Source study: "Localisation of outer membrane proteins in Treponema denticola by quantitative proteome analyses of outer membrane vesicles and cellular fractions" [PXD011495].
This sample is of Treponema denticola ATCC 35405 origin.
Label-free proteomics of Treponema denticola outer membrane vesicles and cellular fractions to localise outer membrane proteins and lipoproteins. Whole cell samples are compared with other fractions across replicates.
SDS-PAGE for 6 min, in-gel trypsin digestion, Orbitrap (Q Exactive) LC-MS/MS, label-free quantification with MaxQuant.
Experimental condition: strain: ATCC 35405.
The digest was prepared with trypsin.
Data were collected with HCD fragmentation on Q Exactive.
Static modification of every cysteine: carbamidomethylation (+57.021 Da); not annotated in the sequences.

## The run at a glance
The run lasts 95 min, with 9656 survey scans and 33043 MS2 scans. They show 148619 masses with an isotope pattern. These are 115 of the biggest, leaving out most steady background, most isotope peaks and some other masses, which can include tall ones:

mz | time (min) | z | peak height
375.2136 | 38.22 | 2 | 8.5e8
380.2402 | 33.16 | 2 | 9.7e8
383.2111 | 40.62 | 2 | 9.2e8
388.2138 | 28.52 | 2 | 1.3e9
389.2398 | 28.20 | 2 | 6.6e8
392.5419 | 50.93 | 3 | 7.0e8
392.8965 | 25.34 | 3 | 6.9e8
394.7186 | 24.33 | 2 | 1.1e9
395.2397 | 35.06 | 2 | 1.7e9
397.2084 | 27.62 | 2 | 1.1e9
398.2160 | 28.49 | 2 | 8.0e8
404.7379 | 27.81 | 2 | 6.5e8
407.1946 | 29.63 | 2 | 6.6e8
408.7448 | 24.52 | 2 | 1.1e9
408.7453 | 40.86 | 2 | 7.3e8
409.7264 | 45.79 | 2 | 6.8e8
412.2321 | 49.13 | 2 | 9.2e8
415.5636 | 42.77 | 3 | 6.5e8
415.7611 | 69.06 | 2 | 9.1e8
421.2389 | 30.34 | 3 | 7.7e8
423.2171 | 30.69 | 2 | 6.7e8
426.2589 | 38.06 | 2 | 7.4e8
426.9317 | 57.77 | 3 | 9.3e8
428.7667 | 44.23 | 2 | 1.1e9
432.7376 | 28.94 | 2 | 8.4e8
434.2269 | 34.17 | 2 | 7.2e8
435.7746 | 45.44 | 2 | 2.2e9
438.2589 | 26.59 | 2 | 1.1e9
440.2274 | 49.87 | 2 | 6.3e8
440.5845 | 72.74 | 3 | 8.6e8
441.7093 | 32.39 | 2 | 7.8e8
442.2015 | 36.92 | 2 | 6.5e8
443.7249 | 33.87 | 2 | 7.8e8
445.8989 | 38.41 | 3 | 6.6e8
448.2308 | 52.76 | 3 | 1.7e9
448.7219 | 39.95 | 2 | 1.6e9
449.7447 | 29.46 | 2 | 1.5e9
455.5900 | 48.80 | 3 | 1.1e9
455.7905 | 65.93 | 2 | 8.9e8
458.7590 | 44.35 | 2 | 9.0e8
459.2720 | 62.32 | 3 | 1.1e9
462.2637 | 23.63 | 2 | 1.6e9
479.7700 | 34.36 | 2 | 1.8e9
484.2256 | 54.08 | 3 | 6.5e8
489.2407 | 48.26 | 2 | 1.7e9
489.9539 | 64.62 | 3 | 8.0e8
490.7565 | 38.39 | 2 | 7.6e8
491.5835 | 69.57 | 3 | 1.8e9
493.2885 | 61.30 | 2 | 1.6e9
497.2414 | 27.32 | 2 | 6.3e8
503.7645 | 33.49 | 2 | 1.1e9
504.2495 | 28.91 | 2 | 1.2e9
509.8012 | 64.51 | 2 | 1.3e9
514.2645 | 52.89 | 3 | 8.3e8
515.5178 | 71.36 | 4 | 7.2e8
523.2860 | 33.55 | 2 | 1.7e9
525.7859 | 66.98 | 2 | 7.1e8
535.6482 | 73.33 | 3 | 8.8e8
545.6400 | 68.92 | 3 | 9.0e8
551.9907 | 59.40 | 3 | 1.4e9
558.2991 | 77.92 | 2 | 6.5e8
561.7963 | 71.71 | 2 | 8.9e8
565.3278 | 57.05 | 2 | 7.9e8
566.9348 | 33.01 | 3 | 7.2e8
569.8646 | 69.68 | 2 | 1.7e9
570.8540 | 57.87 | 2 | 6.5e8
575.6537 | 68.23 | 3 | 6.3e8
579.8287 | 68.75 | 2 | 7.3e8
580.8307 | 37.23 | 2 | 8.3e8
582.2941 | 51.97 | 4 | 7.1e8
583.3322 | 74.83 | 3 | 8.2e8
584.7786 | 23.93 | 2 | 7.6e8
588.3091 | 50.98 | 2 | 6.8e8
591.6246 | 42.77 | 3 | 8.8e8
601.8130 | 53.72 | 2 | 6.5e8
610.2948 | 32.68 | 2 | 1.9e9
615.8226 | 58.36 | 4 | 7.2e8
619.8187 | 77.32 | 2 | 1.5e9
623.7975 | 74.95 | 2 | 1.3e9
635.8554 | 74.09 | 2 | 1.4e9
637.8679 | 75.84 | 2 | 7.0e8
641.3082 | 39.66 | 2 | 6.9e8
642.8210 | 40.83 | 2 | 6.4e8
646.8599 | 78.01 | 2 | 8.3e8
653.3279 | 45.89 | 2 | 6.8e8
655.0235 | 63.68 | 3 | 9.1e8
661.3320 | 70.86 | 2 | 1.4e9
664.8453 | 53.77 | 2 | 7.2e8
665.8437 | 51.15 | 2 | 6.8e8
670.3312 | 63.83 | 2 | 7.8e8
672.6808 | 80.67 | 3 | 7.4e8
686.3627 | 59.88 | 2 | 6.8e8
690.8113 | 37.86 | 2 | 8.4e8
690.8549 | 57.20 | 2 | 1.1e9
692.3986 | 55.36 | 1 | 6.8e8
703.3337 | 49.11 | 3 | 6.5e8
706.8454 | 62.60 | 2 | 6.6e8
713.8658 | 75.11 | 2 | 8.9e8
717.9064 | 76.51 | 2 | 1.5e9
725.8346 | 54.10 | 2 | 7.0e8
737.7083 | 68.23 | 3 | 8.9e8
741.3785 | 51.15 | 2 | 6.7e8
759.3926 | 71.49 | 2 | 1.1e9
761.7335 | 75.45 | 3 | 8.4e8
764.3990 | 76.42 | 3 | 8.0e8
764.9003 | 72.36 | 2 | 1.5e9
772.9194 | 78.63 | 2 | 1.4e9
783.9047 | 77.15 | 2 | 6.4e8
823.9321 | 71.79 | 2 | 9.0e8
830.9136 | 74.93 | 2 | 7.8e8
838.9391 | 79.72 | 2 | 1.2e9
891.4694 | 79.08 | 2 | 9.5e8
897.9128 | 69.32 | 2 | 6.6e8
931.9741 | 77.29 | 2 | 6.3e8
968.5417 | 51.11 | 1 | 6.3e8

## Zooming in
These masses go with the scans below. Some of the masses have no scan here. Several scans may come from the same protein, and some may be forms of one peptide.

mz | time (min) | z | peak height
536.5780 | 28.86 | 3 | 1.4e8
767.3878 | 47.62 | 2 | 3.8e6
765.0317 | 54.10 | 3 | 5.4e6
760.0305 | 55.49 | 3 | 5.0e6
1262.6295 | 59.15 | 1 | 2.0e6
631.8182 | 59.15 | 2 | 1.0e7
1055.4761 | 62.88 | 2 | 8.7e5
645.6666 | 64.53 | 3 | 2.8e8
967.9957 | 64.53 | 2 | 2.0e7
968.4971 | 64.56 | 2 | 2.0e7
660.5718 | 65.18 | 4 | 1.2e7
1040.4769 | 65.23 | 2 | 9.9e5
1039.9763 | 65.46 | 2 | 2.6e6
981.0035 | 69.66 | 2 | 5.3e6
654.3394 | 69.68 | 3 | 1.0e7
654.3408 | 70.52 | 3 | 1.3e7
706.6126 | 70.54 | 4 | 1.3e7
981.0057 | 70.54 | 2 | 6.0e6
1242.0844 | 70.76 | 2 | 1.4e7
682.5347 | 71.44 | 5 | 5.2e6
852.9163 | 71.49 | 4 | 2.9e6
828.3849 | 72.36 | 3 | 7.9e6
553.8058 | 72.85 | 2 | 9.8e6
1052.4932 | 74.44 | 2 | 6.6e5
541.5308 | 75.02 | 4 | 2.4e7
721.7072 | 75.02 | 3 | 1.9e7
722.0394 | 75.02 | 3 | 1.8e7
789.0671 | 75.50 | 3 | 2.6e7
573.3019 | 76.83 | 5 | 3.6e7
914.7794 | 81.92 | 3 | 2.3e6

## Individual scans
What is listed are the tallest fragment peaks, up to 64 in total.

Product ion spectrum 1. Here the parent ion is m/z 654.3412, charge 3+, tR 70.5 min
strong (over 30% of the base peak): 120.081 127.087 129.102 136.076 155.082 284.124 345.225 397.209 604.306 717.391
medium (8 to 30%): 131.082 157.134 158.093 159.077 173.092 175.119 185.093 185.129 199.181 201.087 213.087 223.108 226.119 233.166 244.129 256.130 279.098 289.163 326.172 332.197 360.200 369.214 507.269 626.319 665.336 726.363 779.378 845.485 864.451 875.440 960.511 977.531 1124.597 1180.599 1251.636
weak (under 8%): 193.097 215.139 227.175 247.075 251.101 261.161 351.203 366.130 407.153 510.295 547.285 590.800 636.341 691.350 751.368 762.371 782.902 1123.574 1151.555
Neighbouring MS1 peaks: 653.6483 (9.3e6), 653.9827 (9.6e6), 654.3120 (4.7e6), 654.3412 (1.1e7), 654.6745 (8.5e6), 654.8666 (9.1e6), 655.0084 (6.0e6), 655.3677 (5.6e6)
Ions assigned:
* 175.119 = y1
* 345.225 = y3
* 547.285 = y5
* 604.306 = y6
* 717.391 = y7
* 845.485 = y8
* 960.511 = y9
* 1123.574 = y10
* 1180.599 = y11
* 590.800 = y11++
* 1251.636 = y12
* 626.319 = y12++
* 726.363 = y14++
* 782.902 = y15++
* 155.082 = b2
* 284.124 = b3
* 397.209 = b4
* 510.295 = b5
* 158.093 = y1-NH3
* 127.087 = a2
* 256.130 = a3
* 369.214 = a4
* 157.134 = LA-CO internal
* 173.092 = AE-CO internal
* 185.129 = LA internal
* 199.181 = LL-CO internal
* 201.087 = AE internal
* 227.175 = LL internal
* 244.129 = DK internal
* 251.101 = YD-CO internal
* 279.098 = YD internal
* 136.076 = imm. Y
Hits:
1. (+26)-AGELLAEAGYDKLGSDGIR 90%

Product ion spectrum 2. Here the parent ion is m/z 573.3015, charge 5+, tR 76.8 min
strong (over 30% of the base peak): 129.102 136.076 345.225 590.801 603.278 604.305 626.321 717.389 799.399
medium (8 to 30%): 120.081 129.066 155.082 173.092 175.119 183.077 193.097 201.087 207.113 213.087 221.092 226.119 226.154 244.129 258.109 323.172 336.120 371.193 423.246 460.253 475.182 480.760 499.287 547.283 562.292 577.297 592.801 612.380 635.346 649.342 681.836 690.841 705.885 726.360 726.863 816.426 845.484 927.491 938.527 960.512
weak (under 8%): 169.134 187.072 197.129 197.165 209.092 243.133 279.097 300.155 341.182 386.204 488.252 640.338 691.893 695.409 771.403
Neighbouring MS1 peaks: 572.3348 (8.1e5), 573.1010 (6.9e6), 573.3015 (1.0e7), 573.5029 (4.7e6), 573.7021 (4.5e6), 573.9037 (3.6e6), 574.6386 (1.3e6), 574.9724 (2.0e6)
Ions assigned:
* 175.119 = y1
* 345.225 = y3
* 460.253 = y4
* 547.283 = y5
* 604.305 = y6
* 717.389 = y7
* 845.484 = y8
* 423.246 = y8++
* 960.512 = y9
* 480.760 = y9++
* 562.292 = y10++
* 590.801 = y11++
* 626.321 = y12++
* 690.841 = y13++
* 726.360 = y14++
* 226.154 = b2
* 341.182 = b3
* 488.252 = b4
* 603.278 = b5
* 799.399 = b7
* 927.491 = b8
* 592.801 = b11++
* 649.342 = b12++
* 705.885 = b13++
* 681.836 = y13-H2O++
* 323.172 = b3-H2O
* 640.338 = b12-H2O++
* 771.403 = a7
* 129.066 = AG internal
* 169.134 = PV-CO internal
* 173.092 = AE-CO internal
* 183.077 = AE-H2O internal
* 187.072 = GE internal
* 193.097 = GY-CO internal
* 197.129 = PV internal
* 201.087 = AE internal
* 213.087 = PD internal
* 221.092 = GY internal
* 243.133 = EL internal
* 244.129 = DK internal
* 258.109 = AGE internal
* 279.097 = YD internal
* 300.155 = GEL internal
* 336.120 = GYD internal
* 371.193 = AGEL internal
* 386.204 = KAGE internal
* 475.182 = PDFD internal
* 120.081 = imm. F
* 136.076 = imm. Y
* 726.863 = y14++ isotope
Hits:
1. KPDFDPVKAGELLAEAGYDKLGSDGIR isolated at M+1 99%

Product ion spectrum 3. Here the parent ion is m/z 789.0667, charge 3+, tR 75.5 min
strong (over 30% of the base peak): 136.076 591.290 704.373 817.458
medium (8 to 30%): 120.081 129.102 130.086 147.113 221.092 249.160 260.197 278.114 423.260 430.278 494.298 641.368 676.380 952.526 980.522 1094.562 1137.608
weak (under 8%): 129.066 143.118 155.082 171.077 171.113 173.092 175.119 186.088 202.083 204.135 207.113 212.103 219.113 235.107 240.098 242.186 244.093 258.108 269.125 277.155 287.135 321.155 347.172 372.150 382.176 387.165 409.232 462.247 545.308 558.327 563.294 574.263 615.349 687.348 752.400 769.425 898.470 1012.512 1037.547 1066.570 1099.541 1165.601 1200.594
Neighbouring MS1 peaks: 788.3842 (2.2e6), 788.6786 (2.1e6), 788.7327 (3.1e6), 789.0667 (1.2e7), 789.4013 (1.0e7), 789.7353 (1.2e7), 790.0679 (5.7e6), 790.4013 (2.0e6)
Ions assigned:
* 147.113 = y1
* 260.197 = y2
* 423.260 = y3
* 494.298 = y4
* 641.368 = y5
* 769.425 = y6
* 898.470 = y7
* 1012.512 = y8
* 1099.541 = y9
* 1200.594 = y10
* 462.247 = b4
* 591.290 = b5
* 704.373 = b6
* 817.458 = b7
* 409.232 = b7++
* 980.522 = b8
* 1037.547 = b9
* 1094.562 = b10
* 1165.601 = b11
* 129.102 = y1-H2O
* 130.086 = y1-NH3
* 242.186 = y2-H2O
* 752.400 = y6-NH3
* 574.263 = b5-NH3
* 687.348 = b6-NH3
* 563.294 = a5
* 676.380 = a6
* 952.526 = a8
* 1066.570 = a10
* 1137.608 = a11
* 129.066 = GA internal
* 155.082 = AT-H2O internal
* 173.092 = AT internal
* 186.088 = GGA internal
* 202.083 = SN internal
* 207.113 = SF-CO internal
* 219.113 = FA internal
* 221.092 = YG internal
* 235.107 = SF internal
* 240.098 = EQ-H2O internal
* 244.093 = NE internal
* 249.160 = LY-CO internal
* 258.108 = EQ internal
* 277.155 = LY internal
* 278.114 = YGG internal
* 287.135 = GGAT internal
* 347.172 = QFA internal
* 372.150 = NEQ internal
* 382.176 = FAY internal
* 120.081 = imm. F
* 136.076 = imm. Y
Hits:
1. RASFELLYGGATSNEQFAYLK 99%

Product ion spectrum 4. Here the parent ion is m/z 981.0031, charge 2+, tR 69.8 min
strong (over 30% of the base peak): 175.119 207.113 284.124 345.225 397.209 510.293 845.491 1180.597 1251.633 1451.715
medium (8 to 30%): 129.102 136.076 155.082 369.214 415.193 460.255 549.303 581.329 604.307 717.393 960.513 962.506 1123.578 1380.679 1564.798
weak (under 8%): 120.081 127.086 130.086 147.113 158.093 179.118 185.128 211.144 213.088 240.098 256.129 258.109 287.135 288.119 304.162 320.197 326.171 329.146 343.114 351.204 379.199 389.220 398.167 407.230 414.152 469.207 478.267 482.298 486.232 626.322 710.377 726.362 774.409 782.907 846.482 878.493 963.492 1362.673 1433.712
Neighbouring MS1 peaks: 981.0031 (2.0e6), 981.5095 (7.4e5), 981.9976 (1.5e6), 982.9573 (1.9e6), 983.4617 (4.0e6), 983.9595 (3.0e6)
The same neutral mass as scan 1, in a different charge state. The peaks in common include scan 1's y8, y9, y10, y11, y12, y12++, y14++ and y15++.
Ions assigned:
* 175.119 = y1
* 345.225 = y3
* 460.255 = y4
* 604.307 = y6
* 717.393 = y7
* 845.491 = y8
* 960.513 = y9
* 1123.578 = y10
* 1180.597 = y11
* 1251.633 = y12
* 626.322 = y12++
* 1380.679 = y13
* 1451.715 = y14
* 726.362 = y14++
* 1564.798 = y15
* 782.907 = y15++
* 155.082 = b2
* 284.124 = b3
* 397.209 = b4
* 510.293 = b5
* 581.329 = b6
* 710.377 = b7
* 158.093 = y1-NH3
* 1362.673 = y13-H2O
* 1433.712 = y14-H2O
* 379.199 = b4-H2O
* 127.086 = a2
* 256.129 = a3
* 369.214 = a4
* 482.298 = a5
* 185.128 = LA internal
* 240.098 = EAG-H2O internal
* 258.109 = EAG internal
* 329.146 = AEAG internal
* 136.076 = imm. Y
Hits:
1. (+26)-AGELLAEAGYDKLGSDGIR 90%

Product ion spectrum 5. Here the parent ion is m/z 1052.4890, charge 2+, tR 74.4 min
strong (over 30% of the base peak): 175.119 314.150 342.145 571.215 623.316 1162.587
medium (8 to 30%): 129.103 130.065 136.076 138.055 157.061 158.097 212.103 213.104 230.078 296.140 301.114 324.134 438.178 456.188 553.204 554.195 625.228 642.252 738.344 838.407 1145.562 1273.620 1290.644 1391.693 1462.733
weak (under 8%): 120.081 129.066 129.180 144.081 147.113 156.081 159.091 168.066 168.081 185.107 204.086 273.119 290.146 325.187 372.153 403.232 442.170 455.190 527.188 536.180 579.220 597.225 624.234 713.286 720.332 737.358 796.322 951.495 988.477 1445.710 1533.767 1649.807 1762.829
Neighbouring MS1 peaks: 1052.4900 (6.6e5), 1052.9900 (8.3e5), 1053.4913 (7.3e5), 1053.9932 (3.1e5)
Ions assigned:
* 175.119 = y1
* 290.146 = y2
* 403.232 = y3
* 623.316 = y5
* 737.358 = y6
* 838.407 = y7
* 951.495 = y8
* 1162.587 = y10
* 1290.644 = y11
* 1391.693 = y12
* 1462.733 = y13
* 1533.767 = y14
* 1762.829 = y16
* 342.145 = b2
* 456.188 = b3
* 571.215 = b4
* 642.252 = b5
* 713.286 = b6
* 273.119 = y2-NH3
* 720.332 = y6-NH3
* 1145.562 = y10-NH3
* 1273.620 = y11-NH3
* 1445.710 = y13-NH3
* 324.134 = b2-H2O
* 438.178 = b3-H2O
* 553.204 = b4-H2O
* 625.228 = b5-NH3
* 796.322 = b7-H2O
* 314.150 = a2
* 212.103 = PN internal
* 230.078 = ND internal
* 301.114 = NDA internal
* 325.187 = PNI internal
* 372.153 = NDAA internal
* 136.076 = imm. Y
* 159.091 = imm. W
Hits:
1. (+26)-EWNDAATQPNITNGYIDR 75%

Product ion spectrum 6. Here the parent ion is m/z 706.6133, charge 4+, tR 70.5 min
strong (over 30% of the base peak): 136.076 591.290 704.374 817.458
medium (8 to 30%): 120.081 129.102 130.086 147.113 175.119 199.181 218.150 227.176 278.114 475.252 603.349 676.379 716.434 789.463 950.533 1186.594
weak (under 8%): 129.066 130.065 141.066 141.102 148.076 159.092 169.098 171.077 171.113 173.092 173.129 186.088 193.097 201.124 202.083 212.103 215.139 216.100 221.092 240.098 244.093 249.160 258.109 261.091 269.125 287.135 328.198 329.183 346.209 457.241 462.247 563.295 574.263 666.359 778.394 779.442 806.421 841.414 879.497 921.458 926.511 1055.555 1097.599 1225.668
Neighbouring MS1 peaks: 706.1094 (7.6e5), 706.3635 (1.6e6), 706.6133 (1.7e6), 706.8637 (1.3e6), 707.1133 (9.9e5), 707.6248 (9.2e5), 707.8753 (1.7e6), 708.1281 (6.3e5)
Ions assigned:
* 147.113 = y1
* 218.150 = y2
* 346.209 = y3
* 475.252 = y4
* 603.349 = y5
* 716.434 = y6
* 879.497 = y7
* 950.533 = y8
* 1097.599 = y9
* 1225.668 = y10
* 778.394 = y13++
* 921.458 = y17++
* 462.247 = b4
* 591.290 = b5
* 704.374 = b6
* 817.458 = b7
* 129.102 = y1-H2O
* 130.086 = y1-NH3
* 201.124 = y2-NH3
* 328.198 = y3-H2O
* 329.183 = y3-NH3
* 457.241 = y4-H2O
* 574.263 = b5-NH3
* 563.295 = a5
* 676.379 = a6
* 789.463 = a7
* 129.066 = GA internal
* 173.092 = AT internal
* 186.088 = GGA internal
* 193.097 = YG-CO internal
* 199.181 = LL-CO internal
* 202.083 = SN internal
* 216.100 = NE-CO internal
* 221.092 = YG internal
* 227.176 = LL internal
* 240.098 = EQ-H2O internal
* 244.093 = NE internal
* 258.109 = EQ internal
* 278.114 = YGG internal
* 287.135 = GGAT internal
* 120.081 = imm. F
* 136.076 = imm. Y
Hits:
1. RASFELLYGGATSNEQFAYLKEQAK isolated at M+2 99%

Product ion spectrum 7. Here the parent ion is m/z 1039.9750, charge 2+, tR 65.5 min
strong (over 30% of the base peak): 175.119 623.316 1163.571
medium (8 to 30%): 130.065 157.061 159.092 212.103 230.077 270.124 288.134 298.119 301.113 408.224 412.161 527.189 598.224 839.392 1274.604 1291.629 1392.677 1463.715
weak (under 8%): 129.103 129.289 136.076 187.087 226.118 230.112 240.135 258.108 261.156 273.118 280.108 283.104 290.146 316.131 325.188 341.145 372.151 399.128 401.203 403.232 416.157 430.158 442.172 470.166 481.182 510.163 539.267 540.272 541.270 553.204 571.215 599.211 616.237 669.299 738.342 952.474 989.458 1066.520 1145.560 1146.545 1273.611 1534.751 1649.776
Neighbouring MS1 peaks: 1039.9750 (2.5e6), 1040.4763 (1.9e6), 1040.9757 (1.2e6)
Ions assigned:
* 175.119 = y1
* 290.146 = y2
* 403.232 = y3
* 623.316 = y5
* 738.342 = y6
* 839.392 = y7
* 952.474 = y8
* 1066.520 = y9
* 1163.571 = y10
* 1291.629 = y11
* 1392.677 = y12
* 1463.715 = y13
* 1534.751 = y14
* 1649.776 = y15
* 316.131 = b2
* 616.237 = b5
* 273.118 = y2-NH3
* 1145.560 = y10-H2O
* 1146.545 = y10-NH3
* 1273.611 = y11-H2O
* 1274.604 = y11-NH3
* 298.119 = b2-H2O
* 412.161 = b3-H2O
* 527.189 = b4-H2O
* 598.224 = b5-H2O
* 599.211 = b5-NH3
* 288.134 = a2
* 212.103 = PN internal
* 226.118 = QP internal
* 230.077 = ND internal
* 230.112 = TQ internal
* 258.108 = DAA internal
* 301.113 = NDA internal
* 325.188 = PNI internal
* 372.151 = NDAA internal
* 416.157 = WND internal
* 136.076 = imm. Y
* 159.092 = imm. W
Hits:
1. EWNDAATQPNITN(deam)GYIDR 99%

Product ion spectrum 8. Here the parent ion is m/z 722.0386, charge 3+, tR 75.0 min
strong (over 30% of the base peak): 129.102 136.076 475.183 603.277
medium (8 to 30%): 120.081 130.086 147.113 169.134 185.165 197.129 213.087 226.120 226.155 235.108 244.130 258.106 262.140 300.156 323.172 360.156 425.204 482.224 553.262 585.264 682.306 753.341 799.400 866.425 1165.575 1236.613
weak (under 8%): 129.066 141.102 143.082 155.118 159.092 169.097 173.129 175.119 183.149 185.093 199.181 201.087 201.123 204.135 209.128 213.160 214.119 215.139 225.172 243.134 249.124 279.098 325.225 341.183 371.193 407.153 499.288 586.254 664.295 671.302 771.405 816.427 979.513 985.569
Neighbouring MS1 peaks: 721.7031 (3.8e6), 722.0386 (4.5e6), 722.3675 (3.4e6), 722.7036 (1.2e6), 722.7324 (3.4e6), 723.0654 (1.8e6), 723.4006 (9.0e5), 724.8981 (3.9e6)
Ions assigned:
* 147.113 = y1
* 262.140 = y2
* 425.204 = y3
* 482.224 = y4
* 553.262 = y5
* 682.306 = y6
* 753.341 = y7
* 866.425 = y8
* 979.513 = y9
* 1165.575 = y11
* 1236.613 = y12
* 226.155 = b2
* 341.183 = b3
* 603.277 = b5
* 799.400 = b7
* 129.102 = y1-H2O
* 130.086 = y1-NH3
* 244.130 = y2-H2O
* 664.295 = y6-H2O
* 209.128 = b2-NH3
* 323.172 = b3-H2O
* 585.264 = b5-H2O
* 586.254 = b5-NH3
* 771.405 = a7
* 129.066 = AG internal
* 169.134 = PV-CO internal
* 185.093 = PD-CO internal
* 197.129 = PV internal
* 201.087 = AE internal
* 213.087 = PD internal
* 215.139 = EL-CO internal
* 243.134 = EL internal
* 279.098 = YD internal
* 300.156 = GEL internal
* 325.225 = PVK internal
* 360.156 = PDF internal
* 371.193 = AGEL internal
* 407.153 = AGYD internal
* 475.183 = PDFD internal
* 671.302 = PDFDPV internal
* 120.081 = imm. F
* 136.076 = imm. Y
Hits:
1. KPDFDPVKAGELLAEAGYDK isolated at M+1 99%

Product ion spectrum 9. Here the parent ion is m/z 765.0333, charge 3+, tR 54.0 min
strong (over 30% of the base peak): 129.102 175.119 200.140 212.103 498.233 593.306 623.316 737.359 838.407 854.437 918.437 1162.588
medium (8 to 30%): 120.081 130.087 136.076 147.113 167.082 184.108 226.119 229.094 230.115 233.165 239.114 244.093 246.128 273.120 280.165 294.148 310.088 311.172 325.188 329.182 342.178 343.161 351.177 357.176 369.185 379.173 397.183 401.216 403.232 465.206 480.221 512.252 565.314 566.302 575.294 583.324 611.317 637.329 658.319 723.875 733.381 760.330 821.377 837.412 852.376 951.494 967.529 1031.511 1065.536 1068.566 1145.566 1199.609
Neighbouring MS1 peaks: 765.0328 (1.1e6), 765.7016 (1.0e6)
Relative to scan 7, this peptide measures about 214.14 Da heavier. Recurring here: scan 7's y1, y3 and y5.
Ions assigned:
* 175.119 = y1
* 403.232 = y3
* 566.302 = y4
* 623.316 = y5
* 737.359 = y6
* 369.185 = y6++
* 838.407 = y7
* 951.494 = y8
* 1065.536 = y9
* 1162.588 = y10
* 200.140 = b2
* 329.182 = b3
* 760.330 = b6
* 273.120 = y2-NH3
* 821.377 = y7-NH3
* 1145.566 = y10-NH3
* 311.172 = b3-H2O
* 325.188 = PNI internal
* 136.076 = imm. Y
Hits:
1. AKEW(ox)NDAATQPNITNGYIDR 70%

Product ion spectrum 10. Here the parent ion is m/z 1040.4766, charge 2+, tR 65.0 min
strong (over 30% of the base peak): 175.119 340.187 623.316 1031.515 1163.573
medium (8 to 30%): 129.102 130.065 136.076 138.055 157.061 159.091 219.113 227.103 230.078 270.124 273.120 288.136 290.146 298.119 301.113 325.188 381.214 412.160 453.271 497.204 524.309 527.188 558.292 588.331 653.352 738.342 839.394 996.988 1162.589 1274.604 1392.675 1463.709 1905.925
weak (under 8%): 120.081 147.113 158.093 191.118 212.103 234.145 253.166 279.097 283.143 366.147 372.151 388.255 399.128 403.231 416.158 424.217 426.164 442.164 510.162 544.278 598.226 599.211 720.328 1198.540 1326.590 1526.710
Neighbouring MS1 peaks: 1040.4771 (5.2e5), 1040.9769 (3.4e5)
Ions assigned:
* 175.119 = y1
* 290.146 = y2
* 403.231 = y3
* 623.316 = y5
* 738.342 = y6
* 839.394 = y7
* 1163.573 = y10
* 1392.675 = y12
* 1463.709 = y13
* 158.093 = y1-NH3
* 273.120 = y2-NH3
* 720.328 = y6-H2O
* 1274.604 = y11-NH3
* 298.119 = b2-H2O
* 412.160 = b3-H2O
* 527.188 = b4-H2O
* 598.226 = b5-H2O
* 599.211 = b5-NH3
* 288.136 = a2
* 212.103 = PN internal
* 230.078 = ND internal
* 301.113 = NDA internal
* 325.188 = PNI internal
* 372.151 = NDAA internal
* 416.158 = WND internal
* 136.076 = imm. Y
* 159.091 = imm. W
Hits:
1. EWNDAATQPNITN(deam)GYIDR isolated at M+1 90%

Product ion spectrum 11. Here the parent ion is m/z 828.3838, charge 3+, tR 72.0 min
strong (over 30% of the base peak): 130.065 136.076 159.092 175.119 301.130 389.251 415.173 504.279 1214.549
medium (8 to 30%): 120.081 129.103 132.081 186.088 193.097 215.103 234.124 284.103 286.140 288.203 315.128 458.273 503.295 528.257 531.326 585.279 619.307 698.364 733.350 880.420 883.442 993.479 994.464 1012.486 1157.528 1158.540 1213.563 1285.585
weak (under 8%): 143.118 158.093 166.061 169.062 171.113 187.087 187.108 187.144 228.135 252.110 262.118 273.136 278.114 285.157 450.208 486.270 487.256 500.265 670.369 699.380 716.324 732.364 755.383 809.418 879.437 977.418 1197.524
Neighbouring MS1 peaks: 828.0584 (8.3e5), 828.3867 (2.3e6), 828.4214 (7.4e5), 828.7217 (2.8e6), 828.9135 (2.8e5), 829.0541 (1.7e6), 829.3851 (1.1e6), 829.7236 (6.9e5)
Ions assigned:
* 175.119 = y1
* 288.203 = y2
* 389.251 = y3
* 504.279 = y4
* 619.307 = y5
* 733.350 = y6
* 880.420 = y7
* 994.464 = y8
* 1157.528 = y9
* 1214.549 = y10
* 1285.585 = y11
* 301.130 = b2
* 415.173 = b3
* 528.257 = b4
* 585.279 = b5
* 698.364 = b6
* 755.383 = b7
* 883.442 = b8
* 1012.486 = b9
* 158.093 = y1-NH3
* 486.270 = y4-H2O
* 487.256 = y4-NH3
* 716.324 = y6-NH3
* 1197.524 = y10-NH3
* 273.136 = a2
* 500.265 = a4
* 670.369 = a6
* 143.118 = IG-CO internal
* 171.113 = IG internal
* 186.088 = GQ internal
* 228.135 = NI internal
* 234.124 = NF-CO internal
* 252.110 = HN internal
* 262.118 = NF internal
* 278.114 = YN internal
* 285.157 = NIG internal
* 315.128 = GQE internal
* 120.081 = imm. F
* 136.076 = imm. Y
* 159.092 = imm. W
* 1158.540 = y9 isotope
Hits:
1. YHNIGIGQEWAGYNFNDN(deam)TIR 98%

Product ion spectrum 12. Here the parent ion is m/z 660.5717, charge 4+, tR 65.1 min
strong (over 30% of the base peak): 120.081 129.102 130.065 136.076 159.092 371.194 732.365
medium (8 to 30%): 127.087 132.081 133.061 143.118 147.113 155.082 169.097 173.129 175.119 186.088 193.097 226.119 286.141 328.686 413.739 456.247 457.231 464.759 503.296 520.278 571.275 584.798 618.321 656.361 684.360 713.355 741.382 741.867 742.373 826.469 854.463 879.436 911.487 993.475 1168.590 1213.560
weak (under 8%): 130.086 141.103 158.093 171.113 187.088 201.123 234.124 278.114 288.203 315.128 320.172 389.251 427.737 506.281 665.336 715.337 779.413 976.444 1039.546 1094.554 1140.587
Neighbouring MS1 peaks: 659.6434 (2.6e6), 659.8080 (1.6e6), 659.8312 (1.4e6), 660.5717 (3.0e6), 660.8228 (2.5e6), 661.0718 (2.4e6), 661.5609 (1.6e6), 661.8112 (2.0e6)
Ions assigned:
* 175.119 = y1
* 288.203 = y2
* 389.251 = y3
* 503.296 = y4
* 618.321 = y5
* 732.365 = y6
* 879.436 = y7
* 993.475 = y8
* 1213.560 = y10
* 320.172 = b2
* 457.231 = b3
* 571.275 = b4
* 286.141 = b4++
* 684.360 = b5
* 741.382 = b6
* 371.194 = b6++
* 854.463 = b7
* 427.737 = b7++
* 911.487 = b8
* 456.247 = b8++
* 1039.546 = b9
* 520.278 = b9++
* 1168.590 = b10
* 584.798 = b10++
* 713.355 = b12++
* 741.867 = b13++
* 158.093 = y1-NH3
* 715.337 = y6-NH3
* 976.444 = y8-NH3
* 656.361 = a5
* 826.469 = a7
* 1140.587 = a10
* 143.118 = IG-CO internal
* 171.113 = IG internal
* 186.088 = GQ internal
* 278.114 = YN internal
* 315.128 = GQE internal
* 120.081 = imm. F
* 136.076 = imm. Y
* 159.092 = imm. W
* 742.373 = b13++ isotope
Hits:
1. RYHNIGIGQEWAGYNFNDNTIR isolated at M+1 99%

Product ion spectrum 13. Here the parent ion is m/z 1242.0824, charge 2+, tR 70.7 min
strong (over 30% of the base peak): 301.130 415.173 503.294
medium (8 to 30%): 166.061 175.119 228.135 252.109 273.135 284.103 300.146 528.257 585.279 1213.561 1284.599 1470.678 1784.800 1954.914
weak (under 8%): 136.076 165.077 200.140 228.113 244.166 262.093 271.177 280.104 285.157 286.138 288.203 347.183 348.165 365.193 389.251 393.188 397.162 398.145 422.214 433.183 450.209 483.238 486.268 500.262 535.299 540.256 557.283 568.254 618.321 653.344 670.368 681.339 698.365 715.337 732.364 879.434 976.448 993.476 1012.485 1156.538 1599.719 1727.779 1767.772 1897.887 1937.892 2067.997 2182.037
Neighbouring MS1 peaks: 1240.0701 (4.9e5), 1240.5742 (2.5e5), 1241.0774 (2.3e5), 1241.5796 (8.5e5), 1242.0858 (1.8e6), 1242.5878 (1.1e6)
Ions assigned:
* 175.119 = y1
* 288.203 = y2
* 389.251 = y3
* 503.294 = y4
* 618.321 = y5
* 732.364 = y6
* 879.434 = y7
* 993.476 = y8
* 1156.538 = y9
* 1213.561 = y10
* 1284.599 = y11
* 1470.678 = y12
* 1599.719 = y13
* 1727.779 = y14
* 1784.800 = y15
* 1897.887 = y16
* 1954.914 = y17
* 2067.997 = y18
* 2182.037 = y19
* 301.130 = b2
* 415.173 = b3
* 528.257 = b4
* 585.279 = b5
* 698.365 = b6
* 1012.485 = b9
* 271.177 = y2-NH3
* 486.268 = y4-NH3
* 715.337 = y6-NH3
* 976.448 = y8-NH3
* 1767.772 = y15-NH3
* 1937.892 = y17-NH3
* 397.162 = b3-H2O
* 398.145 = b3-NH3
* 568.254 = b5-NH3
* 681.339 = b6-NH3
* 273.135 = a2
* 500.262 = a4
* 557.283 = a5
* 670.368 = a6
* 200.140 = NI-CO internal
* 228.135 = NI internal
* 252.109 = HN internal
* 285.157 = NIG internal
* 365.193 = HNI internal
* 422.214 = HNIG internal
* 136.076 = imm. Y
Hits:
1. YHNIGIGQEWAGYNFNDNTIR isolated at M+1 99%

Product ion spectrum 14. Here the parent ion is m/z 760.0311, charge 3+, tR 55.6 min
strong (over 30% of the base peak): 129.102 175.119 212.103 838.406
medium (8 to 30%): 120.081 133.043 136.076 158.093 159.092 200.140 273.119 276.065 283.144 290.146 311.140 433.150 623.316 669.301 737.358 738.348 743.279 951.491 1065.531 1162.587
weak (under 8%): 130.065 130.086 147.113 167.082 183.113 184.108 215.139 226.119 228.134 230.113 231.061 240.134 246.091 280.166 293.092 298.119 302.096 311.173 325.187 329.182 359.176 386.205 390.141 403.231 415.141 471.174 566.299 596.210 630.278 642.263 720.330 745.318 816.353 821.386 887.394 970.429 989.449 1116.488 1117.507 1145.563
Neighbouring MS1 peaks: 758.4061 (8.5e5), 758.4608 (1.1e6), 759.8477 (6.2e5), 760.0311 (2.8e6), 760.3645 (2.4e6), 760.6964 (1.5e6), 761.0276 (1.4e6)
Relative to scan 7, the neutral mass is about 199.14 Da heavier. Recurring here: that scan's y1, y2, y3 and y5.
Ions assigned:
* 175.119 = y1
* 290.146 = y2
* 403.231 = y3
* 566.299 = y4
* 623.316 = y5
* 737.358 = y6
* 838.406 = y7
* 951.491 = y8
* 1065.531 = y9
* 1162.587 = y10
* 200.140 = b2
* 329.182 = b3
* 745.318 = b6
* 816.353 = b7
* 887.394 = b8
* 1116.488 = b10
* 158.093 = y1-NH3
* 273.119 = y2-NH3
* 386.205 = y3-NH3
* 720.330 = y6-NH3
* 821.386 = y7-NH3
* 1145.563 = y10-NH3
* 183.113 = b2-NH3
* 311.173 = b3-H2O
* 970.429 = b9-H2O
* 184.108 = PN-CO internal
* 212.103 = PN internal
* 215.139 = IT internal
* 226.119 = QP internal
* 228.134 = NI internal
* 230.113 = TQ internal
* 231.061 = N(deam)D internal
* 302.096 = N(deam)DA internal
* 325.187 = PNI internal
* 136.076 = imm. Y
* 159.092 = imm. W
Hits:
1. AKEWN(deam)DAATQPNITNGYIDR 95%

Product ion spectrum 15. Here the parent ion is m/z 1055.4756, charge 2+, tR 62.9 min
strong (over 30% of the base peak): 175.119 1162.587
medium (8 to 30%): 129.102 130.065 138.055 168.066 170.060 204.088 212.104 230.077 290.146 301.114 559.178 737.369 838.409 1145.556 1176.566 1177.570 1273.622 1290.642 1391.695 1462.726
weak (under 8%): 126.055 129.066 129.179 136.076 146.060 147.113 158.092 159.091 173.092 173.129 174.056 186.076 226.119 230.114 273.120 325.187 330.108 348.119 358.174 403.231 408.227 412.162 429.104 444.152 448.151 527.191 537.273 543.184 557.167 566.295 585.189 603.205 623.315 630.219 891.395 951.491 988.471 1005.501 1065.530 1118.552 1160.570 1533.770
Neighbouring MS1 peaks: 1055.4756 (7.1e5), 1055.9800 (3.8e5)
Compared with scan 7, this peptide measures about 31.00 Da heavier. Recurring here: that scan's y1, y2, y3 and y5.
Ions assigned:
* 175.119 = y1
* 290.146 = y2
* 403.231 = y3
* 566.295 = y4
* 623.315 = y5
* 838.409 = y7
* 951.491 = y8
* 1065.530 = y9
* 1162.587 = y10
* 1290.642 = y11
* 1391.695 = y12
* 1462.726 = y13
* 1533.770 = y14
* 348.119 = b2
* 158.092 = y1-NH3
* 273.120 = y2-NH3
* 1145.556 = y10-NH3
* 1273.622 = y11-NH3
* 330.108 = b2-H2O
* 444.152 = b3-H2O
* 559.178 = b4-H2O
* 630.219 = b5-H2O
* 173.092 = AT internal
* 212.104 = PN internal
* 226.119 = QP internal
* 230.077 = ND internal
* 230.114 = TQ internal
* 301.114 = NDA internal
* 325.187 = PNI internal
* 136.076 = imm. Y
* 159.091 = imm. W
Hits:
1. EW(diox)NDAATQPNITNGYIDR 90%

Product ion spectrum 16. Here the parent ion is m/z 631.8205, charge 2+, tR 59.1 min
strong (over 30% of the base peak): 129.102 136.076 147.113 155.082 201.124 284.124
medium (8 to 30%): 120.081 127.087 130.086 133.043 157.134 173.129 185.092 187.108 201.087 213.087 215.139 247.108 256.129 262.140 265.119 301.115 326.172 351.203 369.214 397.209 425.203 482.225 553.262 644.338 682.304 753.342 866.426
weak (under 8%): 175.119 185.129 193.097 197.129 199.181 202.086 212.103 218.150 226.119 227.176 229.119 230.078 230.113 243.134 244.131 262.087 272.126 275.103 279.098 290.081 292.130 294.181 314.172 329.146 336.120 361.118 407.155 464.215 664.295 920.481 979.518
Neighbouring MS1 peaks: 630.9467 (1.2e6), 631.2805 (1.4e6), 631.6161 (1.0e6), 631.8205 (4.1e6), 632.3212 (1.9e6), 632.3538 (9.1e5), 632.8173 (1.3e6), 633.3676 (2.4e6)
Compared with scan 4, the neutral mass is about 698.37 Da lighter. The peaks in common include scan 4's b2, b3 and b4. Shifted by that mass: that scan's y9 to 262.140 (y2 here), y10 to 425.203 (y3 here), y11 to 482.225 (y4 here), y12 to 553.262 (y5 here), y13 to 682.304 (y6 here).
Ions assigned:
* 147.113 = y1
* 262.140 = y2
* 425.203 = y3
* 482.225 = y4
* 553.262 = y5
* 682.304 = y6
* 753.342 = y7
* 866.426 = y8
* 979.518 = y9
* 155.082 = b2
* 284.124 = b3
* 397.209 = b4
* 129.102 = y1-H2O
* 130.086 = y1-NH3
* 244.131 = y2-H2O
* 464.215 = y4-H2O
* 664.295 = y6-H2O
* 127.087 = a2
* 256.129 = a3
* 369.214 = a4
* 157.134 = LA-CO internal
* 185.129 = LA internal
* 199.181 = LL-CO internal
* 201.087 = AE internal
* 215.139 = EL-CO internal
* 227.176 = LL internal
* 243.134 = EL internal
* 272.126 = AEA internal
* 279.098 = YD internal
* 292.130 = AGY internal
* 314.172 = LAE internal
* 329.146 = AEAG internal
* 336.120 = GYD internal
* 407.155 = AGYD internal
* 136.076 = imm. Y
Hits:
1. (+26)-AGELLAEAGYDK 90%

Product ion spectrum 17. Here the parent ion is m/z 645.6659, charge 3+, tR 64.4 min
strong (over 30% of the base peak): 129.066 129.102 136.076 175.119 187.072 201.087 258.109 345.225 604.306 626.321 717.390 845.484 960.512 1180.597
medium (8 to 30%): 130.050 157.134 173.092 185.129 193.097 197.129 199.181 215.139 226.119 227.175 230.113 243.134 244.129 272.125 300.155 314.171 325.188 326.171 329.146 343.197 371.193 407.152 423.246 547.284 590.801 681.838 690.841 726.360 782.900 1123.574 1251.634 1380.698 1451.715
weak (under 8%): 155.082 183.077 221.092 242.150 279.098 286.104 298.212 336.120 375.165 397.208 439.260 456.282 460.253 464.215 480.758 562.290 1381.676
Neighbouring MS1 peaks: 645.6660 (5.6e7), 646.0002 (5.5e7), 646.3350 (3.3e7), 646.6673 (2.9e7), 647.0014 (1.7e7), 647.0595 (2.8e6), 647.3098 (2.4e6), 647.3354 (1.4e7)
Against scan 4, this peptide measures about 26.02 Da lighter. The peaks in common include scan 4's y9, y10, y11, y12, y12++, y14, y14++ and y15++. Shifted by that mass: that scan's b2 to 129.066, b3 to 258.109, b4 to 371.193.
Ions assigned:
* 175.119 = y1
* 345.225 = y3
* 460.253 = y4
* 547.284 = y5
* 604.306 = y6
* 717.390 = y7
* 845.484 = y8
* 423.246 = y8++
* 960.512 = y9
* 480.758 = y9++
* 1123.574 = y10
* 562.290 = y10++
* 1180.597 = y11
* 590.801 = y11++
* 1251.634 = y12
* 626.321 = y12++
* 690.841 = y13++
* 1451.715 = y14
* 726.360 = y14++
* 782.900 = y15++
* 129.066 = b2
* 258.109 = b3
* 371.193 = b4
* 681.838 = y13-H2O++
* 230.113 = a3
* 343.197 = a4
* 157.134 = LA-CO internal
* 173.092 = AE-CO internal
* 183.077 = AE-H2O internal
* 185.129 = LA internal
* 187.072 = GE internal
* 193.097 = GY-CO internal
* 199.181 = LL-CO internal
* 201.087 = AE internal
* 215.139 = EL-CO internal
* 221.092 = GY internal
* 227.175 = LL internal
* 243.134 = EL internal
* 244.129 = DK internal
* 272.125 = AEA internal
* 279.098 = YD internal
* 298.212 = LLA internal
* 300.155 = GEL internal
* 314.171 = LAE internal
* 329.146 = AEAG internal
* 336.120 = GYD internal
* 464.215 = GYDK internal
* 136.076 = imm. Y
Hits:
1. AGELLAEAGYDKLGSDGIR 99%

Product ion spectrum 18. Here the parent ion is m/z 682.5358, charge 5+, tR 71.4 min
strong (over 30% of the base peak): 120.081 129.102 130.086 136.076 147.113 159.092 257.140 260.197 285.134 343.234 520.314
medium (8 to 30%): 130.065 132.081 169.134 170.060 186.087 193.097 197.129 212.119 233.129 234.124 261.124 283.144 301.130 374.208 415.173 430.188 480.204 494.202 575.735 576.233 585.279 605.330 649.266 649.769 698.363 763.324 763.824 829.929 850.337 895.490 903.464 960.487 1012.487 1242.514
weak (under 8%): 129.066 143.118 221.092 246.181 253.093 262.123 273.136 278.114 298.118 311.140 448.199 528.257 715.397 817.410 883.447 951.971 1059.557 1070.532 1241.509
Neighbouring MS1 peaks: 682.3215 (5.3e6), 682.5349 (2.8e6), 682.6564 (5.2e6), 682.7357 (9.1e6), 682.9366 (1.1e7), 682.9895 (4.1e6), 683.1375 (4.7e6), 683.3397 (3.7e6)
Against scan 11, this peptide measures about 925.51 Da heavier. The peaks in common include scan 11's b2, b3, b4, b5, b6, b8 and b9.
Ions assigned:
* 147.113 = y1
* 246.181 = y2
* 343.234 = y3
* 605.330 = y5
* 817.410 = y7
* 715.397 = y12++
* 829.929 = y14++
* 903.464 = y15++
* 960.487 = y16++
* 1070.532 = y18++
* 301.130 = b2
* 415.173 = b3
* 528.257 = b4
* 585.279 = b5
* 698.363 = b6
* 883.447 = b8
* 1012.487 = b9
* 129.102 = y1-H2O
* 130.086 = y1-NH3
* 951.971 = y16-NH3++
* 273.136 = a2
* 129.066 = AG internal
* 169.134 = PV-CO internal
* 186.087 = GQ internal
* 193.097 = GY-CO internal
* 197.129 = PV internal
* 221.092 = GY internal
* 278.114 = YN internal
* 120.081 = imm. F
* 136.076 = imm. Y
* 159.092 = imm. W
Hits:
1. YHNIGIGQEWAGYNFNDNTIRKPDFDPVK 99%

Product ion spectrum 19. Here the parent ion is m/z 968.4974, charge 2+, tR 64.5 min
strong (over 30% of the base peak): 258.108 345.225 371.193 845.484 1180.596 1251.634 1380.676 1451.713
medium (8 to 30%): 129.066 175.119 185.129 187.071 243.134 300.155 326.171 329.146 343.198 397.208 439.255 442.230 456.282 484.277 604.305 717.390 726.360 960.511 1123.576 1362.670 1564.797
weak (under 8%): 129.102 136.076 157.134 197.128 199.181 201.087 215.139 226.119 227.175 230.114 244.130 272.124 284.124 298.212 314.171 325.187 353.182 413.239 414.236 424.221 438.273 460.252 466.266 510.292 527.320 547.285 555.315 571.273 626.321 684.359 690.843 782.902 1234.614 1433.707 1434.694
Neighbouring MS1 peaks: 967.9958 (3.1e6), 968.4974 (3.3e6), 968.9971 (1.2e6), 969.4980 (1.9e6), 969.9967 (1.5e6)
Ions assigned:
* 175.119 = y1
* 345.225 = y3
* 460.252 = y4
* 547.285 = y5
* 604.305 = y6
* 717.390 = y7
* 845.484 = y8
* 960.511 = y9
* 1123.576 = y10
* 1180.596 = y11
* 1251.634 = y12
* 626.321 = y12++
* 1380.676 = y13
* 690.843 = y13++
* 1451.713 = y14
* 726.360 = y14++
* 1564.797 = y15
* 782.902 = y15++
* 129.066 = b2
* 258.108 = b3
* 371.193 = b4
* 484.277 = b5
* 555.315 = b6
* 684.359 = b7
* 1234.614 = y12-NH3
* 1362.670 = y13-H2O
* 1433.707 = y14-H2O
* 1434.694 = y14-NH3
* 353.182 = b4-H2O
* 466.266 = b5-H2O
* 230.114 = a3
* 343.198 = a4
* 456.282 = a5
* 527.320 = a6
* 157.134 = LA-CO internal
* 185.129 = LA internal
* 187.071 = GE internal
* 199.181 = LL-CO internal
* 201.087 = AE internal
* 215.139 = EL-CO internal
* 227.175 = LL internal
* 243.134 = EL internal
* 244.130 = DK internal
* 272.124 = AEA internal
* 298.212 = LLA internal
* 300.155 = GEL internal
* 314.171 = LAE internal
* 329.146 = AEAG internal
* 413.239 = GELL internal
* 414.236 = DKLG internal
* 136.076 = imm. Y
Hits:
1. AGELLAEAGYDKLGSDGIR isolated at M+1 99%

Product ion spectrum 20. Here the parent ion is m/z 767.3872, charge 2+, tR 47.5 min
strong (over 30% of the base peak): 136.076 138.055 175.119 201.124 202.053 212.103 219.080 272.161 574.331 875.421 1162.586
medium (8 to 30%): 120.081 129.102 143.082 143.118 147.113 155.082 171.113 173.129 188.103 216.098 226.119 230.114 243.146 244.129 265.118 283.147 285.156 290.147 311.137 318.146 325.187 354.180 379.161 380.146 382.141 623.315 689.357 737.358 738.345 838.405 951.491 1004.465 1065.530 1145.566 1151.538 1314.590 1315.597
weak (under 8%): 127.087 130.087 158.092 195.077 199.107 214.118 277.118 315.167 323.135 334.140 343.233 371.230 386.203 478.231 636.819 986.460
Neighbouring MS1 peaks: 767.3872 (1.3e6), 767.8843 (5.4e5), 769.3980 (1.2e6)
Against scan 7, this peptide measures about 545.18 Da lighter. Shared peaks include scan 7's y1, y2 and y5.
Ions assigned:
* 175.119 = y1
* 290.147 = y2
* 623.315 = y5
* 737.358 = y6
* 838.405 = y7
* 951.491 = y8
* 1065.530 = y9
* 1162.586 = y10
* 143.082 = b2
* 244.129 = b3
* 158.092 = y1-NH3
* 386.203 = y3-NH3
* 1145.566 = y10-NH3
* 636.819 = y11-H2O++
* 226.119 = b3-H2O
* 354.180 = b4-H2O
* 325.187 = PNI internal
* 136.076 = imm. Y
Hits:
1. AATQPNITNGYIDR 99%

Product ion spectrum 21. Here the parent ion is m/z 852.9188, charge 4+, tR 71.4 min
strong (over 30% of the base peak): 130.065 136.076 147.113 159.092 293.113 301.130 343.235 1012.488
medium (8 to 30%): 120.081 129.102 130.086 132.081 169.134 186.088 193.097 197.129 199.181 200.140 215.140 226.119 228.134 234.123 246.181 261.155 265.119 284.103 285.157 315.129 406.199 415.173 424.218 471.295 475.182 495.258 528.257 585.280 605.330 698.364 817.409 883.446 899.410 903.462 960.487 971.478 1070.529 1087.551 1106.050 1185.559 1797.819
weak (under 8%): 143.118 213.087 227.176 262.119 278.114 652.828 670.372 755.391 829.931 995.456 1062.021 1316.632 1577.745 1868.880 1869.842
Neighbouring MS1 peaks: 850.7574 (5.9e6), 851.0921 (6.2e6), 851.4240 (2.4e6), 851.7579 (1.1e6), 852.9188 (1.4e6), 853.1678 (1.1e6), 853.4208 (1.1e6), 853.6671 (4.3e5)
The same neutral mass as scan 18, at another charge and at about the same time. Shared peaks include that scan's y2, y3, y5, y7, y14++, y15++, y16++ and y18++.
Ions assigned:
* 147.113 = y1
* 246.181 = y2
* 343.235 = y3
* 605.330 = y5
* 817.409 = y7
* 829.931 = y14++
* 903.462 = y15++
* 960.487 = y16++
* 1070.529 = y18++
* 1106.050 = y19++
* 301.130 = b2
* 415.173 = b3
* 528.257 = b4
* 585.280 = b5
* 698.364 = b6
* 755.391 = b7
* 883.446 = b8
* 1012.488 = b9
* 129.102 = y1-H2O
* 130.086 = y1-NH3
* 1062.021 = y18-NH3++
* 995.456 = b9-NH3
* 670.372 = a6
* 169.134 = PV-CO internal
* 186.088 = GQ internal
* 197.129 = PV internal
* 200.140 = NI-CO internal
* 213.087 = PD internal
* 215.140 = TI internal
* 228.134 = NI internal
* 234.123 = NF-CO internal
* 262.119 = NF internal
* 278.114 = YN internal
* 285.157 = NIG internal
* 315.129 = GQE internal
* 475.182 = PDFD internal
* 120.081 = imm. F
* 136.076 = imm. Y
* 159.092 = imm. W
Hits:
1. YHNIGIGQEWAGYNFNDNTIRKPDFDPVK 99%

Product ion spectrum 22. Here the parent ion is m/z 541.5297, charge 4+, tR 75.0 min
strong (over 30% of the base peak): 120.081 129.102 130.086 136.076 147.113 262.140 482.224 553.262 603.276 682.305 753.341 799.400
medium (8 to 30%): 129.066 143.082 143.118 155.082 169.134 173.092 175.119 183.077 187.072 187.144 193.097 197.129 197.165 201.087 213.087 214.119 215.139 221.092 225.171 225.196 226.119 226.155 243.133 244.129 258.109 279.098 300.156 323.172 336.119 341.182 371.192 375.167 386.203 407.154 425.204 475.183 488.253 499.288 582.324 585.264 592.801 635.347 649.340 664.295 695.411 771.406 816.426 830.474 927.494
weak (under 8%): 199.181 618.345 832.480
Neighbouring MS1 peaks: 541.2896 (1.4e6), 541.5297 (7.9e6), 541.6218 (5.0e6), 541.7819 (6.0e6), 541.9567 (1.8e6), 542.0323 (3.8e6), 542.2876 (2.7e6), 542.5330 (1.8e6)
Compared with scan 16, this peptide measures about 900.46 Da heavier. Shared peaks include that scan's y1, y2, y3, y4, y5, y6 and y7.
Ions assigned:
* 147.113 = y1
* 262.140 = y2
* 425.204 = y3
* 482.224 = y4
* 553.262 = y5
* 682.305 = y6
* 753.341 = y7
* 226.155 = b2
* 341.182 = b3
* 488.253 = b4
* 603.276 = b5
* 799.400 = b7
* 927.494 = b8
* 592.801 = b11++
* 649.340 = b12++
* 129.102 = y1-H2O
* 130.086 = y1-NH3
* 244.129 = y2-H2O
* 664.295 = y6-H2O
* 323.172 = b3-H2O
* 585.264 = b5-H2O
* 771.406 = a7
* 129.066 = AG internal
* 169.134 = PV-CO internal
* 173.092 = AE-CO internal
* 183.077 = AE-H2O internal
* 187.072 = GE internal
* 193.097 = GY-CO internal
* 197.129 = PV internal
* 201.087 = AE internal
* 213.087 = PD internal
* 215.139 = EL-CO internal
* 221.092 = GY internal
* 243.133 = EL internal
* 258.109 = AGE internal
* 279.098 = YD internal
* 300.156 = GEL internal
* 336.119 = GYD internal
* 371.192 = AGEL internal
* 386.203 = KAGE internal
* 407.154 = AGYD internal
* 475.183 = PDFD internal
* 582.324 = PVKAGE internal
* 120.081 = imm. F
* 136.076 = imm. Y
Hits:
1. KPDFDPVKAGELLAEAGYDK 99%

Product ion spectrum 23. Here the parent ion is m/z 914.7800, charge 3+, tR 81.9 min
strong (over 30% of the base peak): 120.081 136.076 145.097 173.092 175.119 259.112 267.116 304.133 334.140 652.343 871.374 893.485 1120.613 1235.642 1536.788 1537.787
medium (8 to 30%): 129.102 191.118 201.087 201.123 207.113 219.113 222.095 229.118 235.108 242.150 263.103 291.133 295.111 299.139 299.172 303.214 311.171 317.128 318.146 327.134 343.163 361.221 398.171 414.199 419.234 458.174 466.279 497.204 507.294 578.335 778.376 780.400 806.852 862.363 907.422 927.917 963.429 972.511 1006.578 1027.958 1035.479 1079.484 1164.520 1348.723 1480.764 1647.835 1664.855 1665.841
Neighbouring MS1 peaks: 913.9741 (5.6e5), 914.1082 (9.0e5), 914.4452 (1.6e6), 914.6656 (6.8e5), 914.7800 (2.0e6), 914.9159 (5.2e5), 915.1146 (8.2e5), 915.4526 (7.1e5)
Ions assigned:
* 175.119 = y1
* 303.214 = y2
* 466.279 = y3
* 652.343 = y5
* 780.400 = y6
* 893.485 = y7
* 1006.578 = y8
* 1120.613 = y9
* 1235.642 = y10
* 1348.723 = y11
* 1536.788 = y13
* 1664.855 = y14
* 173.092 = b2
* 304.133 = b3
* 145.097 = a2
* 191.118 = AF-CO internal
* 201.123 = DI-CO internal
* 207.113 = YA-CO internal
* 219.113 = AF internal
* 229.118 = DI internal
* 235.108 = YA internal
* 242.150 = IQ internal
* 263.103 = FD internal
* 267.116 = MY-CO internal
* 295.111 = MY internal
* 299.139 = YY-CO internal
* 299.172 = IQG internal
* 317.128 = QGM internal
* 327.134 = YY internal
* 334.140 = AFD internal
* 343.163 = IDN internal
* 398.171 = YYA internal
* 414.199 = DIQG internal
* 458.174 = MYY internal
* 497.204 = YAFD internal
* 120.081 = imm. F
* 136.076 = imm. Y
* 1537.787 = y13 isotope
Hits:
1. TAMYYAFDIQGMIDNILQGEYKR isolated at M+2 99%

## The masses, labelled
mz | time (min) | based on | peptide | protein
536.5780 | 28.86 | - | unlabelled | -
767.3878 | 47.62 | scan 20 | AATQPNITNGYIDR | Oligopeptide/dipeptide ABC transporter, periplasmic peptide-binding protein, putative (Q73P15)
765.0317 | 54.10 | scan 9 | AKEW(ox)NDAATQPNITNGYIDR (uncertain) | Oligopeptide/dipeptide ABC transporter, periplasmic peptide-binding protein, putative (Q73P15), if the peptide is right
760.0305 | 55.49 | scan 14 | AKEWN(deam)DAATQPNITNGYIDR | Oligopeptide/dipeptide ABC transporter, periplasmic peptide-binding protein, putative (Q73P15)
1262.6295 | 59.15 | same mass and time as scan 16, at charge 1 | (+26)-AGELLAEAGYDK | Oligopeptide/dipeptide ABC transporter, periplasmic peptide-binding protein, putative (Q73P15)
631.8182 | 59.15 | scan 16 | (+26)-AGELLAEAGYDK | Oligopeptide/dipeptide ABC transporter, periplasmic peptide-binding protein, putative (Q73P15)
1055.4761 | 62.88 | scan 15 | EW(diox)NDAATQPNITNGYIDR | Oligopeptide/dipeptide ABC transporter, periplasmic peptide-binding protein, putative (Q73P15)
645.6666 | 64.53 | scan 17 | AGELLAEAGYDKLGSDGIR | Oligopeptide/dipeptide ABC transporter, periplasmic peptide-binding protein, putative (Q73P15)
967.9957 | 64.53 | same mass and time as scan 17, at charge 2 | AGELLAEAGYDKLGSDGIR | Oligopeptide/dipeptide ABC transporter, periplasmic peptide-binding protein, putative (Q73P15)
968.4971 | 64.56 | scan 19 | AGELLAEAGYDKLGSDGIR isolated at M+1 | Oligopeptide/dipeptide ABC transporter, periplasmic peptide-binding protein, putative (Q73P15)
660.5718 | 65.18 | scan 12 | RYHNIGIGQEWAGYNFNDNTIR isolated at M+1 | Oligopeptide/dipeptide ABC transporter, periplasmic peptide-binding protein, putative (Q73P15)
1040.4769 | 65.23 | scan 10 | EWNDAATQPNITN(deam)GYIDR isolated at M+1 | Oligopeptide/dipeptide ABC transporter, periplasmic peptide-binding protein, putative (Q73P15)
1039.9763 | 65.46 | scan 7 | EWNDAATQPNITN(deam)GYIDR | Oligopeptide/dipeptide ABC transporter, periplasmic peptide-binding protein, putative (Q73P15)
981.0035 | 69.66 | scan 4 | (+26)-AGELLAEAGYDKLGSDGIR | Oligopeptide/dipeptide ABC transporter, periplasmic peptide-binding protein, putative (Q73P15)
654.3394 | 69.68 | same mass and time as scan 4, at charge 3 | (+26)-AGELLAEAGYDKLGSDGIR | Oligopeptide/dipeptide ABC transporter, periplasmic peptide-binding protein, putative (Q73P15)
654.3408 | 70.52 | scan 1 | (+26)-AGELLAEAGYDKLGSDGIR | Oligopeptide/dipeptide ABC transporter, periplasmic peptide-binding protein, putative (Q73P15)
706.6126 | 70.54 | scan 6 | RASFELLYGGATSNEQFAYLKEQAK isolated at M+2 | Oligopeptide/dipeptide ABC transporter, periplasmic peptide-binding protein, putative (Q73P15)
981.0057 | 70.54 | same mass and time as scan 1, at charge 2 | (+26)-AGELLAEAGYDKLGSDGIR | Oligopeptide/dipeptide ABC transporter, periplasmic peptide-binding protein, putative (Q73P15)
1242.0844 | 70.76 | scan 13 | YHNIGIGQEWAGYNFNDNTIR isolated at M+1 | Oligopeptide/dipeptide ABC transporter, periplasmic peptide-binding protein, putative (Q73P15)
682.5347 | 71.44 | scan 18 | YHNIGIGQEWAGYNFNDNTIRKPDFDPVK | Oligopeptide/dipeptide ABC transporter, periplasmic peptide-binding protein, putative (Q73P15)
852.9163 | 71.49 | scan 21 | YHNIGIGQEWAGYNFNDNTIRKPDFDPVK | Oligopeptide/dipeptide ABC transporter, periplasmic peptide-binding protein, putative (Q73P15)
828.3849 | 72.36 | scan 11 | YHNIGIGQEWAGYNFNDN(deam)TIR | Oligopeptide/dipeptide ABC transporter, periplasmic peptide-binding protein, putative (Q73P15)
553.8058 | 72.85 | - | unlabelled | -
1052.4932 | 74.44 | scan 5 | (+26)-EWNDAATQPNITNGYIDR (uncertain) | Oligopeptide/dipeptide ABC transporter, periplasmic peptide-binding protein, putative (Q73P15), if the peptide is right
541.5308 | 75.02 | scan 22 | KPDFDPVKAGELLAEAGYDK | Oligopeptide/dipeptide ABC transporter, periplasmic peptide-binding protein, putative (Q73P15)
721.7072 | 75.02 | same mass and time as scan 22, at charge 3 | KPDFDPVKAGELLAEAGYDK | Oligopeptide/dipeptide ABC transporter, periplasmic peptide-binding protein, putative (Q73P15)
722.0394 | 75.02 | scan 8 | KPDFDPVKAGELLAEAGYDK isolated at M+1 | Oligopeptide/dipeptide ABC transporter, periplasmic peptide-binding protein, putative (Q73P15)
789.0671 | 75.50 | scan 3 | RASFELLYGGATSNEQFAYLK | Oligopeptide/dipeptide ABC transporter, periplasmic peptide-binding protein, putative (Q73P15)
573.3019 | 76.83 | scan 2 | KPDFDPVKAGELLAEAGYDKLGSDGIR isolated at M+1 | Oligopeptide/dipeptide ABC transporter, periplasmic peptide-binding protein, putative (Q73P15)
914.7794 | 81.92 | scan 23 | TAMYYAFDIQGMIDNILQGEYKR isolated at M+2 | Oligopeptide/dipeptide ABC transporter, periplasmic peptide-binding protein, putative (Q73P15)

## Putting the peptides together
- Scans 1, 2, 3, 4, 6, 7, 8, 10, 11, 12, 13, 14, 15, 16, 17, 18, 19, 20, 21, 22 and 23: 13 peptides of Oligopeptide/dipeptide ABC transporter, periplasmic peptide-binding protein, putative (TDE_0985, Q73P15). These scans cover residues 324-343, 373-443 and 450-474 of its 645 residues. Scans 5 and 9 may belong here too.